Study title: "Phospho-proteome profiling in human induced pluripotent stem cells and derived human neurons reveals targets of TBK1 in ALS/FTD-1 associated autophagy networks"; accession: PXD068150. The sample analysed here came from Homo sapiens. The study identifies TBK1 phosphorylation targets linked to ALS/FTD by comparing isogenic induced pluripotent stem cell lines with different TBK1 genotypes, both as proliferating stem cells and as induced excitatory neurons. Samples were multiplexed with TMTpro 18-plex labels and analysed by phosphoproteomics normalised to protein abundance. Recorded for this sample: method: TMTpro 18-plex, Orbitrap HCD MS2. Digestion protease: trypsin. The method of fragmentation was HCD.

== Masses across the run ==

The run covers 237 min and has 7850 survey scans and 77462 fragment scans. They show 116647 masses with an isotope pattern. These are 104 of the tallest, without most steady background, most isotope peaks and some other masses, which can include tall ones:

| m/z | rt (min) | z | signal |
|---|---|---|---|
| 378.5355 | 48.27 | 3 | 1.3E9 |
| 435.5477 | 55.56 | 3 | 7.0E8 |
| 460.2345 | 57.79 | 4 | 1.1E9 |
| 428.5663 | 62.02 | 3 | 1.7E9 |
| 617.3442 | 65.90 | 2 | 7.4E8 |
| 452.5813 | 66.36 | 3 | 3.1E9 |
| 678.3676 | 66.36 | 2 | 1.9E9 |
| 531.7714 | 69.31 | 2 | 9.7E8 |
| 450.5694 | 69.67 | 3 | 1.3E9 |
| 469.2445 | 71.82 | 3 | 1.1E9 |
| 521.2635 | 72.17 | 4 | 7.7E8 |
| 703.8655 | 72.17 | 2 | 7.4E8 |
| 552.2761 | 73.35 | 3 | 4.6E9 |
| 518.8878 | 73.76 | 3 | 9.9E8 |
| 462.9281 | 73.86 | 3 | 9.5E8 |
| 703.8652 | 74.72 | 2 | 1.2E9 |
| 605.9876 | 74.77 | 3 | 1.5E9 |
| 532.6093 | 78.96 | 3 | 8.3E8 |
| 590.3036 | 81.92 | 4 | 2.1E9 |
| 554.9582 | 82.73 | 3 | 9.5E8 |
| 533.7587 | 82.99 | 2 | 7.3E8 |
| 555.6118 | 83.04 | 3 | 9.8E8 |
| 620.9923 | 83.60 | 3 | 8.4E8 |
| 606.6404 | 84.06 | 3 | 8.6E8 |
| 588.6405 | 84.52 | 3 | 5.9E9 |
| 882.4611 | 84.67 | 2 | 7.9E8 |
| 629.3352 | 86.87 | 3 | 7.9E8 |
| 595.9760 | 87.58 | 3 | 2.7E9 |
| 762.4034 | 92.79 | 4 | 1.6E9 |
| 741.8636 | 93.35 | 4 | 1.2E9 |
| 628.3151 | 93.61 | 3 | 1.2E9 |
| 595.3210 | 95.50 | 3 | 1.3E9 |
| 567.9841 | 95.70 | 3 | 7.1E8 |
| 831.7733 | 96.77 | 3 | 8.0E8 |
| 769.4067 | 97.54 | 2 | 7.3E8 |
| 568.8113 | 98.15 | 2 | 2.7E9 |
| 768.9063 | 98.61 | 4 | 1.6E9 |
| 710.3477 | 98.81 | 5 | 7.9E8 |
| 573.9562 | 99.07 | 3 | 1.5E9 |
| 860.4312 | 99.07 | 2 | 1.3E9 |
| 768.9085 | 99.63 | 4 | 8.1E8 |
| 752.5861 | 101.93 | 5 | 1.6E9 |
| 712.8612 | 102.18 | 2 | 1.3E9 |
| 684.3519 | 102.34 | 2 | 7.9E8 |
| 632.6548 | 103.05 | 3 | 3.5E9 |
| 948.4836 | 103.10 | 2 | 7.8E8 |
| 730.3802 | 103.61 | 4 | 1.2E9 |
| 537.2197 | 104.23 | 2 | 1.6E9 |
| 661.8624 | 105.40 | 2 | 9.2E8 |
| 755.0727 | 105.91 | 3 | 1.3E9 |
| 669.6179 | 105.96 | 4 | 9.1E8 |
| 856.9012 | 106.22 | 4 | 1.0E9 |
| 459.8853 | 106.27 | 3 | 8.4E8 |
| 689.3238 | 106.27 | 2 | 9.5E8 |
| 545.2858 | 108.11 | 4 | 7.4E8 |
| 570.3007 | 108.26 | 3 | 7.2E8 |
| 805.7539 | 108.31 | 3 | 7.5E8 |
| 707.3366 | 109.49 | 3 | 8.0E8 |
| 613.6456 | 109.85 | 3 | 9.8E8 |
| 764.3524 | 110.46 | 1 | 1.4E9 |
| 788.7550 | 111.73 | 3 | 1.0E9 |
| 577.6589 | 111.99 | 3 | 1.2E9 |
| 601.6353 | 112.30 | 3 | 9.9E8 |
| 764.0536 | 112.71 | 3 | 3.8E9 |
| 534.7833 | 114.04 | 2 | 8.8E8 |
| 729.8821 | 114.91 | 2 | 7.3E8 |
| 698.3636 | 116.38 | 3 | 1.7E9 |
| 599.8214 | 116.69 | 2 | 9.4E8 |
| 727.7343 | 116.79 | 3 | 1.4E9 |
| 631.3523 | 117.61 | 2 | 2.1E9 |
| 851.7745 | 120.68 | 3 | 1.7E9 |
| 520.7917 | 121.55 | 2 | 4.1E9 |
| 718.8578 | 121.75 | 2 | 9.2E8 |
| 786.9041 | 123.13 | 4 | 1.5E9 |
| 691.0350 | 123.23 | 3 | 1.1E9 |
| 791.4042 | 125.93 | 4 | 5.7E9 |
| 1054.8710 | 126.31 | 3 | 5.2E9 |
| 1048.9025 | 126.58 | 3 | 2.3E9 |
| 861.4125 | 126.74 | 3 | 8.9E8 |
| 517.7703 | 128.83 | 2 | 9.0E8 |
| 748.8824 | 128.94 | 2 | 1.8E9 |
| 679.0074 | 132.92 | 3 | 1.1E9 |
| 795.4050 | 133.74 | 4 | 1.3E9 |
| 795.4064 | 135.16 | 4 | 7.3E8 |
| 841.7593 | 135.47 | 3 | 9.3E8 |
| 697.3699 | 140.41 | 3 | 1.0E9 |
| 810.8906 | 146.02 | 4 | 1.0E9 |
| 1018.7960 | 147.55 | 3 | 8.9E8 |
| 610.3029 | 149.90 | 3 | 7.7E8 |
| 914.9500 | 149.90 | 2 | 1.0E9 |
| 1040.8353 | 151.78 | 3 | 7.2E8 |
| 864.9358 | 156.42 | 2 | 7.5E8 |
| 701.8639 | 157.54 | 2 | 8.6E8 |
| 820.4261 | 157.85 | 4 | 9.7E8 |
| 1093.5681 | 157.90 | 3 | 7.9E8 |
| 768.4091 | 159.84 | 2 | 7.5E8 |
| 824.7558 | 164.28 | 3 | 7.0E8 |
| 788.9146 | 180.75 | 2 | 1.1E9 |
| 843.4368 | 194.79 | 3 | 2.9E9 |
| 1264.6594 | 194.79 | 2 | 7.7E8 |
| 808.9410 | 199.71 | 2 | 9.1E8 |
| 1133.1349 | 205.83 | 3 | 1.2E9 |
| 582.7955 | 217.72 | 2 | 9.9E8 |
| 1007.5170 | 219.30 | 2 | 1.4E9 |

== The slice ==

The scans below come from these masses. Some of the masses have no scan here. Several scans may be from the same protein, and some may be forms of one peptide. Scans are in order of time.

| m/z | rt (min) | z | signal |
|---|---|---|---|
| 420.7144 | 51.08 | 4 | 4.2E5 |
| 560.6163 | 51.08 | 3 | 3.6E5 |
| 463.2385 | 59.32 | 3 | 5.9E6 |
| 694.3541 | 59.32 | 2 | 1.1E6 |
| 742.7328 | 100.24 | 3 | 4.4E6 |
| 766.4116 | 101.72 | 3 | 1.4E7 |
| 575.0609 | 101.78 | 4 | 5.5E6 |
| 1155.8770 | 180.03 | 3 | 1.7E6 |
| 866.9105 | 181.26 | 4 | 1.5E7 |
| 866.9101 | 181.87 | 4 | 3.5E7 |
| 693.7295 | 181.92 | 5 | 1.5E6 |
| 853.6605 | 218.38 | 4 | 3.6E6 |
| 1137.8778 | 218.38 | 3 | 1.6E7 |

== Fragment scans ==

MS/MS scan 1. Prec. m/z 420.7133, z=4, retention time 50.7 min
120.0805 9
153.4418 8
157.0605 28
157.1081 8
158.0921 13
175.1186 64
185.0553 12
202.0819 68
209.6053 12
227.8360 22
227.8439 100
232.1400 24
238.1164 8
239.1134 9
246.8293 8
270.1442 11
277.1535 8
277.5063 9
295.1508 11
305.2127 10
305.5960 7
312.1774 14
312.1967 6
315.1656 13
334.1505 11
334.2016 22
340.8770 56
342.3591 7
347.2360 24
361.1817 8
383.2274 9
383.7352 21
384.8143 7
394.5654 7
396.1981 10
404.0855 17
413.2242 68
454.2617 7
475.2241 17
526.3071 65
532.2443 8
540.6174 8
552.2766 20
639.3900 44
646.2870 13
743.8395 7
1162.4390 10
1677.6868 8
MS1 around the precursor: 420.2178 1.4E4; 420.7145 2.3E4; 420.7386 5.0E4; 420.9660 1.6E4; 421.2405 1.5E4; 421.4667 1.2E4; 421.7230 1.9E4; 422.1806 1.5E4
Sequence: [TMTpro]-RHS[Phospho]VVAGGGGGEGR (confidence 0.99)
Protein: La-related protein 1 (LARP1, Q6PKG0)
Ions assigned: {"175.1186": "y1+", "232.1400": "y2+", "361.1817": "y3+", "209.6053": "y4++", "475.2241": "y5+", "238.1164": "y5++", "532.2443": "y6+", "646.2870": "y8+", "157.1081": "y1-H2O+", "158.0921": "y1-NH3+", "334.2016": "b3-H3PO4++", "383.7352": "b4-H3PO4++", "305.2127": "whole tag"}

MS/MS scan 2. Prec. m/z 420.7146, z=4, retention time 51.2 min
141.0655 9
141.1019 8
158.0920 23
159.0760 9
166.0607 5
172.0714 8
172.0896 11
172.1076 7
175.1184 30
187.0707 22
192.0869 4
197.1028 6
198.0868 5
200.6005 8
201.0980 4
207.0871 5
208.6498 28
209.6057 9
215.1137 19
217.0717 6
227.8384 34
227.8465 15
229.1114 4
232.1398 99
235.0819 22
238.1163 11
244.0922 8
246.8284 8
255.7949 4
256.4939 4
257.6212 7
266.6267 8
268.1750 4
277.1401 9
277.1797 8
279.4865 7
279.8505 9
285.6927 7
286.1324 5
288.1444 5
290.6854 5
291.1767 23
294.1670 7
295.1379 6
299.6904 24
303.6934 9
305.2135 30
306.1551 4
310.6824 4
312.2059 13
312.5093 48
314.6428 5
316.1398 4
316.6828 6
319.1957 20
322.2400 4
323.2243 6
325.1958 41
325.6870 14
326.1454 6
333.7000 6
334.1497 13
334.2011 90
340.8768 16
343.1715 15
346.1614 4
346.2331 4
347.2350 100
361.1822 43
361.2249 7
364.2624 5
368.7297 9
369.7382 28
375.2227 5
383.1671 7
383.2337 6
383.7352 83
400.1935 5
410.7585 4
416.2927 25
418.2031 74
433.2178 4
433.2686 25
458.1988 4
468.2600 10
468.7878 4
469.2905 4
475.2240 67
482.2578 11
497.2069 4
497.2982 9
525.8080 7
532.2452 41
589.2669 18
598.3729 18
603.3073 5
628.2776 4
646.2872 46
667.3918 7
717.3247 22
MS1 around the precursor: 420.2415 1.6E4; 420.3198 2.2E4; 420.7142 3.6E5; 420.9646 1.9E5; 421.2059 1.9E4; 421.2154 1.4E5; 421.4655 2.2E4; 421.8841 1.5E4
Same precursor as scan 1. The peaks in common include that scan's y1+, y2+, y3+, y4++, y5+, y5++, y6+ and y8+.
Sequence: [TMTpro]-RHS[Phospho]VVAGGGGGEGR (confidence 0.99)
Protein: La-related protein 1 (LARP1, Q6PKG0)
Ions assigned: {"175.1184": "y1+", "232.1398": "y2+", "361.1822": "y3+", "418.2031": "y4+", "209.6057": "y4++", "475.2240": "y5+", "238.1163": "y5++", "532.2452": "y6+", "266.6267": "y6++", "589.2669": "y7+", "295.1379": "y7++", "646.2872": "y8+", "717.3247": "y9+", "598.3729": "b2+", "299.6904": "b2++", "255.7949": "b3+++", "482.2578": "b5++", "603.3073": "b9++", "158.0920": "y1-NH3+", "215.1137": "y2-NH3+", "343.1715": "y3-H2O+", "172.0896": "y3-H2O++", "400.1935": "y4-H2O+", "200.6005": "y4-H2O++", "458.1988": "y5-NH3+", "229.1114": "y5-H2O++", "257.6212": "y6-H2O++", "286.1324": "y7-H2O++", "628.2776": "y8-H2O+", "314.6428": "y8-H2O++", "290.6854": "b2-H2O++", "291.1767": "b2-NH3++", "667.3918": "b3-H3PO4+", "334.2011": "b3-H3PO4++", "383.7352": "b4-H3PO4++", "433.2686": "b5-H3PO4++", "468.7878": "b6-H3PO4++", "497.2982": "b7-H3PO4++", "525.8080": "b8-H3PO4++", "159.0760": "int. GE-CO", "172.0714": "int. GGG", "187.0707": "int. GE", "244.0922": "int. GGE", "305.2135": "whole tag", "469.2905": "b6-H3PO4++ isotope"}

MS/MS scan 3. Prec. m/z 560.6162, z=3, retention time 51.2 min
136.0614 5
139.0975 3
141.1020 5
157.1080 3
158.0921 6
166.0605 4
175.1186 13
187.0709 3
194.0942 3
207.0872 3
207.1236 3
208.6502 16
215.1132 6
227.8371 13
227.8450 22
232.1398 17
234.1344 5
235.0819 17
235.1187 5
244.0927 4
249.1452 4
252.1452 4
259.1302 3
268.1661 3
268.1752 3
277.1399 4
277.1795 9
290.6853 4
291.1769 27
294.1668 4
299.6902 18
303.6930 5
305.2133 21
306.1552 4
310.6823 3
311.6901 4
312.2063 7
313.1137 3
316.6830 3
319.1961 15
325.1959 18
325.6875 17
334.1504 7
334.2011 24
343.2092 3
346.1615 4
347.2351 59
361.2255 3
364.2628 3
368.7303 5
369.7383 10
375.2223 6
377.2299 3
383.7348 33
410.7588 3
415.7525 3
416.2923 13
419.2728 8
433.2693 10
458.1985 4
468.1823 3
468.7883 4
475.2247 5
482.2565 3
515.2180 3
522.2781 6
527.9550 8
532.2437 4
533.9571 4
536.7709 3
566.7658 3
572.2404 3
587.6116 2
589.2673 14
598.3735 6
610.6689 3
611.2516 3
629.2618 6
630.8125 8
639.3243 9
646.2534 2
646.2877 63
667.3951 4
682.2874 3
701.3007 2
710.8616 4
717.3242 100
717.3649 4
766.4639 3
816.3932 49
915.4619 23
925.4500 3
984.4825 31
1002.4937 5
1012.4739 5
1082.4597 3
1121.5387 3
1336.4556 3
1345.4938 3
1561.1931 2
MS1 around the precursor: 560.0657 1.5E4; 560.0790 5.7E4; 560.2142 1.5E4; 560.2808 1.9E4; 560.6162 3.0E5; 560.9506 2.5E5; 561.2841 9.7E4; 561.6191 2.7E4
The same neutral mass as scan 2, at another charge and at about the same time. Shared peaks include scan 2's b5++, y1+, y2+, y5+, y6+, y7+, y8+ and y9+.
Sequence: [TMTpro]-RHS[Phospho]VVAGGGGGEGR (confidence 0.99)
Protein: La-related protein 1 (LARP1, Q6PKG0)
Ions assigned: {"175.1186": "y1+", "232.1398": "y2+", "475.2247": "y5+", "532.2437": "y6+", "589.2673": "y7+", "646.2877": "y8+", "717.3242": "y9+", "816.3932": "y10+", "915.4619": "y11+", "1082.4597": "y12+", "598.3735": "b2+", "299.6902": "b2++", "482.2565": "b5++", "157.1080": "y1-H2O+", "158.0921": "y1-NH3+", "215.1132": "y2-NH3+", "458.1985": "y5-NH3+", "515.2180": "y6-NH3+", "572.2404": "y7-NH3+", "629.2618": "y8-NH3+", "984.4825": "y12-H3PO4+", "1121.5387": "y13-H3PO4+", "290.6853": "b2-H2O++", "291.1769": "b2-NH3++", "667.3951": "b3-H3PO4+", "334.2011": "b3-H3PO4++", "766.4639": "b4-H3PO4+", "383.7348": "b4-H3PO4++", "433.2693": "b5-H3PO4++", "468.7883": "b6-H3PO4++", "527.9550": "p-H3PO4+++", "187.0709": "int. GE", "244.0927": "int. GGE", "305.2133": "whole tag"}

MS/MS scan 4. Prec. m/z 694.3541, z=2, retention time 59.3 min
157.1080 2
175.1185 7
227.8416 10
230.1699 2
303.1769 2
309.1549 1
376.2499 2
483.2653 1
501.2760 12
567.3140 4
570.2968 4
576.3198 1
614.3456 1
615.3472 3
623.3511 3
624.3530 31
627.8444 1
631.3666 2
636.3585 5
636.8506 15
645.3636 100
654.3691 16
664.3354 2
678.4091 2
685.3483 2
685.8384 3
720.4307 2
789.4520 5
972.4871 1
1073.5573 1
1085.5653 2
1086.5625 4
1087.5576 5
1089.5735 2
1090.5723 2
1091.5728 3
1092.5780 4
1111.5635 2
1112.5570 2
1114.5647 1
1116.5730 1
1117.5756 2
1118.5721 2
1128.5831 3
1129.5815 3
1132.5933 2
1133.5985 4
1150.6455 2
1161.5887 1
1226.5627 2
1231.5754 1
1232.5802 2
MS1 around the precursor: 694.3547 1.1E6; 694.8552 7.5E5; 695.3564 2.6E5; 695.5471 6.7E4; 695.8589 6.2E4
Sequence: [TMTpro]-ASTRS[Phospho]PTQR (confidence 0.99)
Protein: Pleckstrin homology domain-containing family M member 2 (PLEKHM2, Q8IWE5)
Ions assigned: {"175.1185": "y1+", "303.1769": "y2+", "501.2760": "y4+", "376.2499": "b1+", "720.4307": "b4+", "157.1080": "y1-H2O+", "483.2653": "y4-H2O+", "570.2968": "y5-H3PO4+", "789.4520": "b5-H3PO4+", "645.3636": "p-H3PO4++", "685.3483": "p-H2O++", "685.8384": "p-NH3++"}

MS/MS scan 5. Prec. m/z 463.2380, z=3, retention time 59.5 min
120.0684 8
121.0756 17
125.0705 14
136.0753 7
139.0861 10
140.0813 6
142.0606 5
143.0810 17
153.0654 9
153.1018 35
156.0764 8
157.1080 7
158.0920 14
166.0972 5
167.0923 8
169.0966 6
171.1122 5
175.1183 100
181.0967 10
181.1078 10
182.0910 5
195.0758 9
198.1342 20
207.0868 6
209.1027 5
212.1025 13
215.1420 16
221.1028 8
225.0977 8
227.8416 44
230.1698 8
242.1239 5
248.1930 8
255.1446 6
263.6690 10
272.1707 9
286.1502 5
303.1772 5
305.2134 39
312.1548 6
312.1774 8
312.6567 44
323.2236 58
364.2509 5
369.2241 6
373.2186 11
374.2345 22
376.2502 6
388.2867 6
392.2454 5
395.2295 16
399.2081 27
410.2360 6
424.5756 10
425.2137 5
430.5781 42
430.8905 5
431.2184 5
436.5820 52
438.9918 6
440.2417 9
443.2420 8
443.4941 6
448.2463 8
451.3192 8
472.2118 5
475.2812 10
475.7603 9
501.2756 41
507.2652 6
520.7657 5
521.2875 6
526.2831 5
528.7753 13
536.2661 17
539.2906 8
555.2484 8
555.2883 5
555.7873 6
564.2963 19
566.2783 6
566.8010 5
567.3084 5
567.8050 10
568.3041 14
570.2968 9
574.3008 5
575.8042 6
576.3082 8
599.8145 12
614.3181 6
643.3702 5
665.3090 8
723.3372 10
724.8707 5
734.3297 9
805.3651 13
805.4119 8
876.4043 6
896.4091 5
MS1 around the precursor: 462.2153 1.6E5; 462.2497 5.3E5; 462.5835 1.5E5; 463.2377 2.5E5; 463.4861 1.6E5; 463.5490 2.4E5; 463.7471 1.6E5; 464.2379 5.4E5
The same neutral mass as scan 4, in a different charge state and at about the same time. Shared peaks include that scan's b1+, y1+, y2+ and y4+.
Sequence: [TMTpro]-ASTRS[Phospho]PTQR (confidence 0.90); or [TMTpro]-AS[Phospho]TRSPTQR (confidence 0.05)
Protein: Pleckstrin homology domain-containing family M member 2 (PLEKHM2, Q8IWE5)
Ions assigned, taking the likeliest candidate: {"175.1183": "y1+", "303.1772": "y2+", "501.2756": "y4+", "376.2502": "b1+", "157.1080": "y1-H2O+", "158.0920": "y1-NH3+", "286.1502": "y2-NH3+", "570.2968": "y5-H3PO4+", "395.2295": "b5-H3PO4++", "430.5781": "p-H3PO4+++", "305.2134": "whole tag"}

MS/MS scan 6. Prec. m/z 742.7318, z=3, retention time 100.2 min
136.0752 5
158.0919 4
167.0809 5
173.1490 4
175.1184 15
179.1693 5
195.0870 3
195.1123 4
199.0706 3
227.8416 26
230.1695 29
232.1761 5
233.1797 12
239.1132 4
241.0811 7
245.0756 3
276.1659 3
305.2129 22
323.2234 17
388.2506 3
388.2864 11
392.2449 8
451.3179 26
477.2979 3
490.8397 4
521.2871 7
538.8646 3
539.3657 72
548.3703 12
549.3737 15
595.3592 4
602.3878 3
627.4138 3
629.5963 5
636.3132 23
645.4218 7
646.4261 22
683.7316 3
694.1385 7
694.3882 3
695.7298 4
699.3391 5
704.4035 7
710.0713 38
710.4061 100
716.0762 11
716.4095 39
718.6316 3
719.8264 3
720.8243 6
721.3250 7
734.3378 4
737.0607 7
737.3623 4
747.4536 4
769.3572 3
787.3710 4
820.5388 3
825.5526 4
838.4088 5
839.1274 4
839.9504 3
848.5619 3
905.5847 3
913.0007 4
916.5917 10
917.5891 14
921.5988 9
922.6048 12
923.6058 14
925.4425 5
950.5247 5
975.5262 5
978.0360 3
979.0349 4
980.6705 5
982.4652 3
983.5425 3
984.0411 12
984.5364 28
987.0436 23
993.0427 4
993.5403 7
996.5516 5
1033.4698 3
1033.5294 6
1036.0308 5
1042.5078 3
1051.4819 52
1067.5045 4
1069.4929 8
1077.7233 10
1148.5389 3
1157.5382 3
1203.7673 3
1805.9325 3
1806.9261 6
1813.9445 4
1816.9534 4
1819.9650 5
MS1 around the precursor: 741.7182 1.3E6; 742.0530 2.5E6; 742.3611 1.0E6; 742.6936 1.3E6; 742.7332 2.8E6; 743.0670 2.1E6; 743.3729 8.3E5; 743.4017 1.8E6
Sequence: [TMTpro]-SEDTTSGS[Phospho]PPK[TMTpro]K[TMTpro] (confidence 0.99)
Protein: Apoptosis inhibitor 5 (API5, Q9BZZ5)
Ions assigned: {"451.3179": "y1+", "980.6705": "y3+", "490.8397": "y3++", "1077.7233": "y4+", "539.3657": "y4++", "392.2449": "b1+", "521.2871": "b2+", "636.3132": "b3+", "737.3623": "b4+", "838.4088": "b5+", "925.4425": "b6+", "982.4652": "b7+", "1203.7673": "y6-H3PO4+", "602.3878": "y6-H3PO4++", "1051.4819": "b8-H3PO4+", "1148.5389": "b9-H3PO4+", "710.0713": "p-H3PO4+++", "737.0607": "p-NH3+++", "627.4138": "int. PPK[TMTpro]", "305.2129": "whole tag"}

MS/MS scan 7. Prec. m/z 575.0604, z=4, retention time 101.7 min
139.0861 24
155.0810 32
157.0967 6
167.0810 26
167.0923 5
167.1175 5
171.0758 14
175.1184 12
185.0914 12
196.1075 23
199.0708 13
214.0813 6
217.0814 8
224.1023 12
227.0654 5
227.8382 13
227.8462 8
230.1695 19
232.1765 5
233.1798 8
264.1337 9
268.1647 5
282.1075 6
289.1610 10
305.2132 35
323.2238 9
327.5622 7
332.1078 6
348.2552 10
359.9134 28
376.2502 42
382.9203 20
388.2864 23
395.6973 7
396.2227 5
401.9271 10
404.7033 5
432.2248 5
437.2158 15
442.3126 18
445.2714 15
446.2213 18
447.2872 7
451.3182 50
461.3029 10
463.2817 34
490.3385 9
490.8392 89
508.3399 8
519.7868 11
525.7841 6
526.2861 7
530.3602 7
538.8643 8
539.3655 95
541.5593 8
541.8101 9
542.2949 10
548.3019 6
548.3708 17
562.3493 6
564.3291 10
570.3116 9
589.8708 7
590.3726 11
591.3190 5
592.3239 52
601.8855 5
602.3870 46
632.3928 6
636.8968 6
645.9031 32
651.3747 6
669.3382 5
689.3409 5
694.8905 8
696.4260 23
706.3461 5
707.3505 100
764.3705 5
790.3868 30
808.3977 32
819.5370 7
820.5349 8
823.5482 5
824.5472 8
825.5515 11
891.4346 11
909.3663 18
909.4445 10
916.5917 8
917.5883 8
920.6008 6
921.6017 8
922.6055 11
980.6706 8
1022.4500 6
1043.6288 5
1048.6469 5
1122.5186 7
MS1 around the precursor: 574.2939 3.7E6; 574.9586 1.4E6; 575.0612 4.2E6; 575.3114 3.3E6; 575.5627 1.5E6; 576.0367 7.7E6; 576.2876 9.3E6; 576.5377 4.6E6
Against scan 6, the neutral mass is about 71.04 Da heavier. Shared peaks include scan 6's y1+, y3+, y3++ and y4++. Moved by the same mass: scan 6's b1+ to 463.2817 (b2+ here), b2+ to 592.3239 (b3+ here), b3+ to 707.3505 (b4+ here), b4+ to 808.3977 (b5+ here), b5+ to 909.4445 (b6+ here).
Sequence: [TMTpro]-ASEDTTSGS[Phospho]PPK[TMTpro]K[TMTpro] (confidence 0.99)
Protein: Apoptosis inhibitor 5 (API5, Q9BZZ5)
Ions assigned: {"451.3182": "y1+", "442.3126": "y2++", "980.6706": "y3+", "490.8392": "y3++", "327.5622": "y3+++", "539.3655": "y4++", "359.9134": "y4+++", "651.3747": "y6++", "694.8905": "y7++", "376.2502": "b1+", "463.2817": "b2+", "592.3239": "b3+", "707.3505": "b4+", "808.3977": "b5+", "909.4445": "b6+", "602.3870": "y6-H3PO4++", "645.9031": "y7-H3PO4++", "696.4260": "y8-H3PO4++", "445.2714": "b2-H2O+", "689.3409": "b4-H2O+", "790.3868": "b5-H2O+", "891.4346": "b6-H2O+", "1122.5186": "b9-H3PO4+", "348.2552": "a1+", "564.3291": "a3+", "199.0708": "int. SE-H2O", "217.0814": "int. SE", "332.1078": "int. SED", "530.3602": "int. PK[TMTpro]", "305.2132": "whole tag"}

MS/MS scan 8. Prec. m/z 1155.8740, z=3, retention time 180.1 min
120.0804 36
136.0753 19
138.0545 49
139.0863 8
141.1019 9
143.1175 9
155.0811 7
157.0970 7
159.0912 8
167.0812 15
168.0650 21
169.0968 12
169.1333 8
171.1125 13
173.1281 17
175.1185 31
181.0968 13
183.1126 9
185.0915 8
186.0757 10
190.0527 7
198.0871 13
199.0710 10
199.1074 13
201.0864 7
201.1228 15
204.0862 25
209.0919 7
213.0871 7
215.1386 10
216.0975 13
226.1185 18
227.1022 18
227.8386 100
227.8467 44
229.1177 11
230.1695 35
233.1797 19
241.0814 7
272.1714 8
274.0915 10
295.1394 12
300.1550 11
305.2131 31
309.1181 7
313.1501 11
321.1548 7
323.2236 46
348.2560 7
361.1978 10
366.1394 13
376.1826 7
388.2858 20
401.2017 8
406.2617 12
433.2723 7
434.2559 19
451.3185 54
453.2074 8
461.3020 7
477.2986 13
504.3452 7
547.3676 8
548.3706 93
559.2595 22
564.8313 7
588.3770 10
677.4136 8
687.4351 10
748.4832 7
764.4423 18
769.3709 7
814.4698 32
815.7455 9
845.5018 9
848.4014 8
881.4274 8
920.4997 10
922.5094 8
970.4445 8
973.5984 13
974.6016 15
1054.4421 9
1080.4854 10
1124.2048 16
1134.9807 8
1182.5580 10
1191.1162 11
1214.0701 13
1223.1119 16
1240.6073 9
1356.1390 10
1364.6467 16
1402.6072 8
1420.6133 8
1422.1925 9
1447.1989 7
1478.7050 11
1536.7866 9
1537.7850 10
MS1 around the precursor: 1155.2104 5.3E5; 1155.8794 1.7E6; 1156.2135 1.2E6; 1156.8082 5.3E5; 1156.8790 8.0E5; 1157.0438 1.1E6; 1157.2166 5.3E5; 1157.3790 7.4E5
Sequence: [TMTpro]-TASISSS[Phospho]PSEGT[Phospho]PTVGSYGC[Carbamidomethyl]TPQSLPK[TMTpro] picked at isotope +1 (confidence 0.25); or [TMTpro]-TASISSS[Phospho]PSEGTPTVGSYGC[Carbamidomethyl]T[Phospho]PQSLPK[TMTpro] picked at isotope +1 (confidence 0.10); or [TMTpro]-TASISS[Phospho]SPSEGT[Phospho]PTVGSYGC[Carbamidomethyl]TPQSLPK[TMTpro] picked at isotope +1 (confidence 0.10); or [TMTpro]-TASISSS[Phospho]PS[Phospho]EGTPTVGSYGC[Carbamidomethyl]TPQSLPK[TMTpro] picked at isotope +1 (confidence 0.10); or other (confidence 0.45)
Protein: La-related protein 1 (LARP1, Q6PKG0), if the peptide is right
Ions assigned, taking the likeliest candidate: {"451.3185": "y1+", "548.3706": "y2+", "748.4832": "y4+", "973.5984": "y6+", "406.2617": "b1+", "477.2986": "b2+", "677.4136": "b4+", "764.4423": "b5+", "920.4997": "b7-H3PO4+", "136.0753": "immonium Y", "305.2131": "whole tag", "974.6016": "y6+ isotope"}

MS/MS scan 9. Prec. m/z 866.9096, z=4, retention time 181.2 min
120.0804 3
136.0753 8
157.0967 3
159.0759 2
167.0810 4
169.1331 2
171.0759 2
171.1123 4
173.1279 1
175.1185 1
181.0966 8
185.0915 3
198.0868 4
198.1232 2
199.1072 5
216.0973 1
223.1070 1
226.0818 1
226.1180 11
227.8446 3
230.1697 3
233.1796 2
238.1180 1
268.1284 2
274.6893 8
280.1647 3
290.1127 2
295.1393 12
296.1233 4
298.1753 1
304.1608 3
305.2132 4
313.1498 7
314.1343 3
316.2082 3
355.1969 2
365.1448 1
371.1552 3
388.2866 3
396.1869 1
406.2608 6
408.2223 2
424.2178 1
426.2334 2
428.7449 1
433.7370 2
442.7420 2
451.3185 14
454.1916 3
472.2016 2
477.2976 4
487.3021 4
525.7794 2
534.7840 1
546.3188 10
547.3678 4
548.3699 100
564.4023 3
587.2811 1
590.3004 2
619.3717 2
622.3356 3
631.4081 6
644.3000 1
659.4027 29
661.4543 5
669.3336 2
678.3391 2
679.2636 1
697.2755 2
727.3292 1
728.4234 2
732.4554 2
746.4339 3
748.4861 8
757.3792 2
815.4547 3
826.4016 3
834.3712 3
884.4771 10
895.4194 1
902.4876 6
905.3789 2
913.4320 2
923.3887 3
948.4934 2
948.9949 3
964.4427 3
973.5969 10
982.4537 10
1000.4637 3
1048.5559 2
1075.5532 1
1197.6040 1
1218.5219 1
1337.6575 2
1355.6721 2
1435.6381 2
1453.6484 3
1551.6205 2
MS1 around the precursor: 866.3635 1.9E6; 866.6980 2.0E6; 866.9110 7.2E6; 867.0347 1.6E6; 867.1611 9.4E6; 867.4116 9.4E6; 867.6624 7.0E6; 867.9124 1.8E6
Sequence: [TMTpro]-TAS[Phospho]ISS[Phospho]SPSEGTPTVGSYGC[Carbamidomethyl]TPQSLPK[TMTpro] (confidence 0.65); or [TMTpro]-TAS[Phospho]ISSS[Phospho]PSEGTPTVGSYGC[Carbamidomethyl]TPQSLPK[TMTpro] (confidence 0.20); or [TMTpro]-TAS[Phospho]IS[Phospho]SSPSEGTPTVGSYGC[Carbamidomethyl]TPQSLPK[TMTpro] (confidence 0.05)
Protein: La-related protein 1 (LARP1, Q6PKG0)
Ions assigned, taking the likeliest candidate: {"451.3185": "y1+", "548.3699": "y2+", "274.6893": "y2++", "661.4543": "y3+", "748.4861": "y4+", "973.5969": "y6+", "487.3021": "y6++", "948.4934": "y15++", "406.2608": "b1+", "477.2976": "b2+", "644.3000": "b3+", "757.3792": "b4+", "546.3188": "b3-H3PO4+", "659.4027": "b4-H3PO4+", "746.4339": "b5-H3PO4+", "826.4016": "b5-H2O+", "913.4320": "b6-H3PO4+", "1000.4637": "b7-H3PO4+", "1551.6205": "b12-H2O+", "157.0967": "int. VG", "159.0759": "int. GT", "167.0810": "int. SP-H2O", "171.1123": "int. TP-CO", "181.0966": "int. TP-H2O", "185.0915": "int. SP", "198.0868": "int. QS-H2O", "198.1232": "int. PQ-CO", "199.1072": "int. TP", "216.0973": "int. QS", "226.1180": "int. PQ", "280.1647": "int. PTV-H2O", "295.1393": "int. PQS-H2O", "296.1233": "int. PSE-H2O", "298.1753": "int. PTV", "313.1498": "int. PQS", "314.1343": "int. PSE", "355.1969": "int. PTVG", "365.1448": "int. GSYG", "371.1552": "int. PSEG", "426.2334": "int. PQSL", "472.2016": "int. PSEGT", "136.0753": "immonium Y", "305.2132": "whole tag", "948.9949": "y15++ isotope"}

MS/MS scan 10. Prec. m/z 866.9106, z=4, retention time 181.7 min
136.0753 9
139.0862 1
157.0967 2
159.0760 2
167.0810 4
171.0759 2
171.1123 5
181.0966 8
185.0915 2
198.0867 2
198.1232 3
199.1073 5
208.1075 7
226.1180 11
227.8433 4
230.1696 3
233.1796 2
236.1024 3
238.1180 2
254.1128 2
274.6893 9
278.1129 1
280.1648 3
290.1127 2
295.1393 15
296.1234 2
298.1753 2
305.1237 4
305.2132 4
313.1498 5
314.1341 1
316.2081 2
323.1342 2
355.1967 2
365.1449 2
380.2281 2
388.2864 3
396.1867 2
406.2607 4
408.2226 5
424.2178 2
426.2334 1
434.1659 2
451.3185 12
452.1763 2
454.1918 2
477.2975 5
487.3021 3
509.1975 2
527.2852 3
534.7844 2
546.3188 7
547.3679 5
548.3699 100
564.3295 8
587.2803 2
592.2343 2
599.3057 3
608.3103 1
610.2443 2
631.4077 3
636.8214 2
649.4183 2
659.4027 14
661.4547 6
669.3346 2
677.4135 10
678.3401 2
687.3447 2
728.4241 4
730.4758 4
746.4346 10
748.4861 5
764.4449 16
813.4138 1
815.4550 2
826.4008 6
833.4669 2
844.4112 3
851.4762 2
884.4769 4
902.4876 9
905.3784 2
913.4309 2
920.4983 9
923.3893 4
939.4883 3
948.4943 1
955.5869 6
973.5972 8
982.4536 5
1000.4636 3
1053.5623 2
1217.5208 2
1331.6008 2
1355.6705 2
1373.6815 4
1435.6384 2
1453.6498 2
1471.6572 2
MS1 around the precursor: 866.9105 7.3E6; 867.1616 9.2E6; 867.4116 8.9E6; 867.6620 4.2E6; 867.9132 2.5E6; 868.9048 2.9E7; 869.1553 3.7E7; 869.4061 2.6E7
Sequence: [TMTpro]-TASISSS[Phospho]PSEGT[Phospho]PTVGSYGC[Carbamidomethyl]TPQSLPK[TMTpro] (confidence 0.70); or [TMTpro]-TASISSS[Phospho]PSEGTPTVGSYGC[Carbamidomethyl]T[Phospho]PQSLPK[TMTpro] (confidence 0.05); or [TMTpro]-TASISSS[Phospho]PS[Phospho]EGTPTVGSYGC[Carbamidomethyl]TPQSLPK[TMTpro] (confidence 0.05); or [TMTpro]-TASISSS[Phospho]PSEGTPT[Phospho]VGSYGC[Carbamidomethyl]TPQSLPK[TMTpro] (confidence 0.05)
Protein: La-related protein 1 (LARP1, Q6PKG0)
Ions assigned, taking the likeliest candidate: {"451.3185": "y1+", "548.3699": "y2+", "274.6893": "y2++", "661.4547": "y3+", "748.4861": "y4+", "973.5972": "y6+", "487.3021": "y6++", "948.4943": "y15++", "406.2607": "b1+", "477.2975": "b2+", "564.3295": "b3+", "677.4135": "b4+", "764.4449": "b5+", "851.4762": "b6+", "1331.6008": "b10+", "730.4758": "y4-H2O+", "955.5869": "y6-H2O+", "939.4883": "y15-H2O++", "546.3188": "b3-H2O+", "659.4027": "b4-H2O+", "746.4346": "b5-H2O+", "833.4669": "b6-H2O+", "920.4983": "b7-H3PO4+", "1000.4636": "b7-H2O+", "1471.6572": "b12-H3PO4+", "649.4183": "a4+", "157.0967": "int. VG", "159.0760": "int. AS", "167.0810": "int. PS-H2O", "171.1123": "int. PT-CO", "181.0966": "int. PT-H2O", "185.0915": "int. PS", "198.1232": "int. PQ-CO", "199.1073": "int. PT", "226.1180": "int. PQ", "280.1648": "int. PTV-H2O", "295.1393": "int. PQS-H2O", "296.1234": "int. PSE-H2O", "298.1753": "int. PTV", "313.1498": "int. PQS", "314.1341": "int. PSE", "355.1967": "int. PTVG", "365.1449": "int. GSYG", "426.2334": "int. PQSL", "136.0753": "immonium Y", "305.2132": "whole tag"}

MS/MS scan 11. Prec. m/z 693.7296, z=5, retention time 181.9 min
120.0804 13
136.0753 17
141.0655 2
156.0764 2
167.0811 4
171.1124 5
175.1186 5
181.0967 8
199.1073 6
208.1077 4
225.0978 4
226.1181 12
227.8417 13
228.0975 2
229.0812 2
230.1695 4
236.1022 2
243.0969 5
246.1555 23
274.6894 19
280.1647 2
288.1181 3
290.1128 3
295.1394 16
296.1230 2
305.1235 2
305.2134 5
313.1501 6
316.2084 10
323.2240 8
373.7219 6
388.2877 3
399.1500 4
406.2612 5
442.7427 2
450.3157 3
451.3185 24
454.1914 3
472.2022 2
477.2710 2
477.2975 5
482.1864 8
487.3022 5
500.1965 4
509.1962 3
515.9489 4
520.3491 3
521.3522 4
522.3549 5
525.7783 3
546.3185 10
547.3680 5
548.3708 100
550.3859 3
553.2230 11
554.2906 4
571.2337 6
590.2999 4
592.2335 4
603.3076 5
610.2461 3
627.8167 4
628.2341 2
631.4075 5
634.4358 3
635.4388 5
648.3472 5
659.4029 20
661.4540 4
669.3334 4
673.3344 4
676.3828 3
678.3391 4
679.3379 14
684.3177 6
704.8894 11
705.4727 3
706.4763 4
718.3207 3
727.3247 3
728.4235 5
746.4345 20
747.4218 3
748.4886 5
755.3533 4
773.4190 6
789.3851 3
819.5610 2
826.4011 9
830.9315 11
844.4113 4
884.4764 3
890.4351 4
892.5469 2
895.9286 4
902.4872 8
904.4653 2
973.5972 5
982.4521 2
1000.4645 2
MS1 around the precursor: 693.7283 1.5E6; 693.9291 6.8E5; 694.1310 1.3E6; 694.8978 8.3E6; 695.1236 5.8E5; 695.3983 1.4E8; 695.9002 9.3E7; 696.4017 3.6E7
Sequence: [TMTpro]-TAS[Phospho]ISSS[Phospho]PSEGTPTVGSYGC[Carbamidomethyl]TPQSLPK[TMTpro] (confidence 0.55); or [TMTpro]-TAS[Phospho]ISS[Phospho]SPSEGTPTVGSYGC[Carbamidomethyl]TPQSLPK[TMTpro] (confidence 0.10); or [TMTpro]-TAS[Phospho]ISSSPSEGT[Phospho]PTVGSYGC[Carbamidomethyl]TPQSLPK[TMTpro] (confidence 0.10); or other (confidence 0.25)
Protein: La-related protein 1 (LARP1, Q6PKG0), if the peptide is right
Ions assigned, taking the likeliest candidate: {"451.3185": "y1+", "548.3708": "y2+", "274.6894": "y2++", "661.4540": "y3+", "748.4886": "y4+", "973.5972": "y6+", "487.3022": "y6++", "406.2612": "b1+", "477.2975": "b2+", "844.4113": "b5+", "546.3185": "b3-H3PO4+", "659.4029": "b4-H3PO4+", "746.4345": "b5-H3PO4+", "826.4011": "b5-H2O+", "1000.4645": "b7-H3PO4+", "288.1181": "int. EGT", "295.1394": "int. PQS-H2O", "313.1501": "int. PQS", "472.2022": "int. PSEGT", "136.0753": "immonium Y", "305.2134": "whole tag"}

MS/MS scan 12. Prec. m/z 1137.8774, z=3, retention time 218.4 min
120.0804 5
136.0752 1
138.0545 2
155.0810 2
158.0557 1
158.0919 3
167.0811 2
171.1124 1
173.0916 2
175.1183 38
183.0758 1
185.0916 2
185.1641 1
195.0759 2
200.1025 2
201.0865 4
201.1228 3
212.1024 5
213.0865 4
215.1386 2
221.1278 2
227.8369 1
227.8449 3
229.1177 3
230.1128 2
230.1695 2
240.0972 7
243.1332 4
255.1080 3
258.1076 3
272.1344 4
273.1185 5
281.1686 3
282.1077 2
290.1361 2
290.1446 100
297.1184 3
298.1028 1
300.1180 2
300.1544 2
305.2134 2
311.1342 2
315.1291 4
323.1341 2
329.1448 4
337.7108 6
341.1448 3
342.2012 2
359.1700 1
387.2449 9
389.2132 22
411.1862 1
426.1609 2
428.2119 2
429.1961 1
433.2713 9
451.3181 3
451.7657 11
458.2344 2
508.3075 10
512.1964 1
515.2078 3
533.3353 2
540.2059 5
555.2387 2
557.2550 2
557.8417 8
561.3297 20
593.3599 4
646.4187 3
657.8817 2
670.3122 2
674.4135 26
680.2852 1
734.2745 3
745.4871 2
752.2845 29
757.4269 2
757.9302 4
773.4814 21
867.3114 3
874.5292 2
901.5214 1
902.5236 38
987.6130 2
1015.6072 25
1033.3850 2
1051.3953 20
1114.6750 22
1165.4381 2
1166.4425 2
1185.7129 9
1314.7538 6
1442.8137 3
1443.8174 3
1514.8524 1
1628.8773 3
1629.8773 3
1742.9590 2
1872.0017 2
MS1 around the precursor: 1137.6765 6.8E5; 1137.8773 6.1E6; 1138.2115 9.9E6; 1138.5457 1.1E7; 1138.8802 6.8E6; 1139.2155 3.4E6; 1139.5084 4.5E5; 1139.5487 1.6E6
Sequence: [TMTpro]-QQLVELVAEQADLEQTFNPSDPDC[Trioxidation]VDR (confidence 0.90)
Protein: Apoptosis inhibitor 5 (API5, Q9BZZ5)
Ions assigned: {"175.1183": "y1+", "290.1446": "y2+", "389.2132": "y3+", "540.2059": "y4+", "752.2845": "y6+", "867.3114": "y7+", "1051.3953": "y9+", "1165.4381": "y10+", "433.2713": "b1+", "561.3297": "b2+", "674.4135": "b3+", "773.4814": "b4+", "902.5236": "b5+", "1015.6072": "b6+", "1114.6750": "b7+", "1185.7129": "b8+", "1314.7538": "b9+", "1442.8137": "b10+", "1628.8773": "b12+", "158.0919": "y1-NH3+", "272.1344": "y2-H2O+", "273.1185": "y2-NH3+", "734.2745": "y6-H2O+", "1033.3850": "y9-H2O+", "533.3353": "a2+", "646.4187": "a3+", "745.4871": "a4+", "874.5292": "a5+", "987.6130": "a6+", "167.0811": "int. PS-H2O", "171.1124": "int. VA", "173.0916": "int. AE-CO", "183.0758": "int. AE-H2O", "185.0916": "int. PS", "200.1025": "int. QA", "201.0865": "int. AE", "201.1228": "int. VE-CO", "212.1024": "int. NP", "213.0865": "int. DP", "215.1386": "int. EL-CO", "229.1177": "int. VE", "230.1128": "int. QT", "240.0972": "int. EQ-H2O", "243.1332": "int. EL", "258.1076": "int. EQ", "282.1077": "int. PSD-H2O", "300.1180": "int. PSD", "300.1544": "int. VAE", "311.1342": "int. AEQ-H2O", "315.1291": "int. QAD", "329.1448": "int. AEQ", "342.2012": "int. LVE", "359.1700": "int. FNP", "428.2119": "int. VAEQ", "429.1961": "int. ADLE", "512.1964": "int. PSDPD", "120.0804": "immonium F", "305.2134": "whole tag", "1166.4425": "y10+ isotope", "1443.8174": "b10+ isotope", "1629.8773": "b12+ isotope"}

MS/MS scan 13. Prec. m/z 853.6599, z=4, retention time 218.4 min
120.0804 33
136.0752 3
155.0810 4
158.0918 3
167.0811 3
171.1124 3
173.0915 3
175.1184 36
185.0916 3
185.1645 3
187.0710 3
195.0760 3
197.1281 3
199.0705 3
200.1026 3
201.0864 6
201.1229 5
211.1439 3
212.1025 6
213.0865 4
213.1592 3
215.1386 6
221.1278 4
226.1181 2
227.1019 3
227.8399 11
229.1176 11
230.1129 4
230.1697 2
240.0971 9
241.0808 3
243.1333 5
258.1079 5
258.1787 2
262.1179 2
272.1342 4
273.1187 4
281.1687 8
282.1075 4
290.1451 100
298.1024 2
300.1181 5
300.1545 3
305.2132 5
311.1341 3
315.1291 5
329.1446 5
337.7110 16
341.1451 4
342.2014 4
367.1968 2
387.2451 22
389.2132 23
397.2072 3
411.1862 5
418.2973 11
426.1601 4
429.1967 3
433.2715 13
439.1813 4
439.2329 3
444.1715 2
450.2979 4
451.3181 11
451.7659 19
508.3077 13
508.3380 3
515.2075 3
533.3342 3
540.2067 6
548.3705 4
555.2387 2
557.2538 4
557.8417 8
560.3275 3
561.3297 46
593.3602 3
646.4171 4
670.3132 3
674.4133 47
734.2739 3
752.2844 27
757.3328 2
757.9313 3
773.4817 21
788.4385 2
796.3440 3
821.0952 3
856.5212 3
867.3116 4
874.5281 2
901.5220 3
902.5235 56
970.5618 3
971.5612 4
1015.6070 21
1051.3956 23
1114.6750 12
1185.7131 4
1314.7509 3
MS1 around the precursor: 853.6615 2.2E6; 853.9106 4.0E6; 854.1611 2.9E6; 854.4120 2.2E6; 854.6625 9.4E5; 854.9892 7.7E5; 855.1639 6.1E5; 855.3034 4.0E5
The same neutral mass as scan 12, at another charge and at about the same time. The peaks in common include that scan's b9+, y1+, y2+, y3+, y4+, y6+, y7+ and y9+.
Sequence: [TMTpro]-QQLVELVAEQADLEQTFNPSDPDC[Trioxidation]VDR (confidence 0.90)
Protein: Apoptosis inhibitor 5 (API5, Q9BZZ5)
Ions assigned: {"175.1184": "y1+", "290.1451": "y2+", "389.2132": "y3+", "540.2067": "y4+", "752.2844": "y6+", "867.3116": "y7+", "1051.3956": "y9+", "433.2715": "b1+", "561.3297": "b2+", "674.4133": "b3+", "773.4817": "b4+", "902.5235": "b5+", "1015.6070": "b6+", "1114.6750": "b7+", "1185.7131": "b8+", "1314.7509": "b9+", "158.0918": "y1-NH3+", "272.1342": "y2-H2O+", "273.1187": "y2-NH3+", "734.2739": "y6-H2O+", "533.3342": "a2+", "646.4171": "a3+", "874.5281": "a5+", "167.0811": "int. PS-H2O", "171.1124": "int. VA", "173.0915": "int. AE-CO", "185.0916": "int. PS", "185.1645": "int. LV-CO", "187.0710": "int. AD", "200.1026": "int. QA", "201.0864": "int. AE", "201.1229": "int. VE-CO", "212.1025": "int. NP", "213.0865": "int. DP", "213.1592": "int. LV", "215.1386": "int. EL-CO", "229.1176": "int. VE", "230.1129": "int. QT", "240.0971": "int. EQ-H2O", "243.1333": "int. EL", "258.1079": "int. EQ", "262.1179": "int. FN", "282.1075": "int. PSD-H2O", "300.1181": "int. PSD", "300.1545": "int. VAE", "311.1341": "int. AEQ-H2O", "315.1291": "int. QAD", "329.1446": "int. AEQ", "342.2014": "int. LVE", "429.1967": "int. ADLE", "444.1715": "int. EQAD", "120.0804": "immonium F", "305.2132": "whole tag"}

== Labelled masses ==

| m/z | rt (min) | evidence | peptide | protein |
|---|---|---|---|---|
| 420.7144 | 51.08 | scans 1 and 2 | [TMTpro]-RHS[Phospho]VVAGGGGGEGR | LARP1 |
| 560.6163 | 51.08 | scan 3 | [TMTpro]-RHS[Phospho]VVAGGGGGEGR | LARP1 |
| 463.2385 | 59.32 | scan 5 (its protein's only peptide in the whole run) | [TMTpro]-ASTRS[Phospho]PTQR (site uncertain) | PLEKHM2 (rests on one peptide) |
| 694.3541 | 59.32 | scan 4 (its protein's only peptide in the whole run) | [TMTpro]-ASTRS[Phospho]PTQR | PLEKHM2 (rests on one peptide) |
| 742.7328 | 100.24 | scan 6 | [TMTpro]-SEDTTSGS[Phospho]PPK[TMTpro]K[TMTpro] | API5 |
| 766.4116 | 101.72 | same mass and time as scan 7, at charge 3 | [TMTpro]-ASEDTTSGS[Phospho]PPK[TMTpro]K[TMTpro] | API5 |
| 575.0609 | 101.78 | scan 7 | [TMTpro]-ASEDTTSGS[Phospho]PPK[TMTpro]K[TMTpro] | API5 |
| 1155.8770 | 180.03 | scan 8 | [TMTpro]-TASISSS[Phospho]PSEGT[Phospho]PTVGSYGC[Carbamidomethyl]TPQSLPK[TMTpro] picked at isotope +1 (only a guess) | LARP1, if the peptide is right |
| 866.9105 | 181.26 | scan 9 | [TMTpro]-TAS[Phospho]ISS[Phospho]SPSEGTPTVGSYGC[Carbamidomethyl]TPQSLPK[TMTpro] (site uncertain) | LARP1 |
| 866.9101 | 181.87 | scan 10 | [TMTpro]-TASISSS[Phospho]PSEGT[Phospho]PTVGSYGC[Carbamidomethyl]TPQSLPK[TMTpro] (site uncertain) | LARP1 |
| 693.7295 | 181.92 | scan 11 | [TMTpro]-TAS[Phospho]ISSS[Phospho]PSEGTPTVGSYGC[Carbamidomethyl]TPQSLPK[TMTpro] (uncertain) | LARP1, if the peptide is right |
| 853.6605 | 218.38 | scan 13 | [TMTpro]-QQLVELVAEQADLEQTFNPSDPDC[Trioxidation]VDR | API5 |
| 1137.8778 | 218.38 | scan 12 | [TMTpro]-QQLVELVAEQADLEQTFNPSDPDC[Trioxidation]VDR | API5 |

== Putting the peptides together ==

- Scans 1, 2, 3, 9 and 10: 2 peptides of La-related protein 1 (LARP1, Q6PKG0). These scans cover residues 845-871 and 1038-1051 of its 1096 residues. Scans 8 and 11 may belong here too.
- Scans 6, 7, 12 and 13: 3 peptides of Apoptosis inhibitor 5 (API5, Q9BZZ5). These scans cover residues 211-237 and 456-468 of its 524 residues.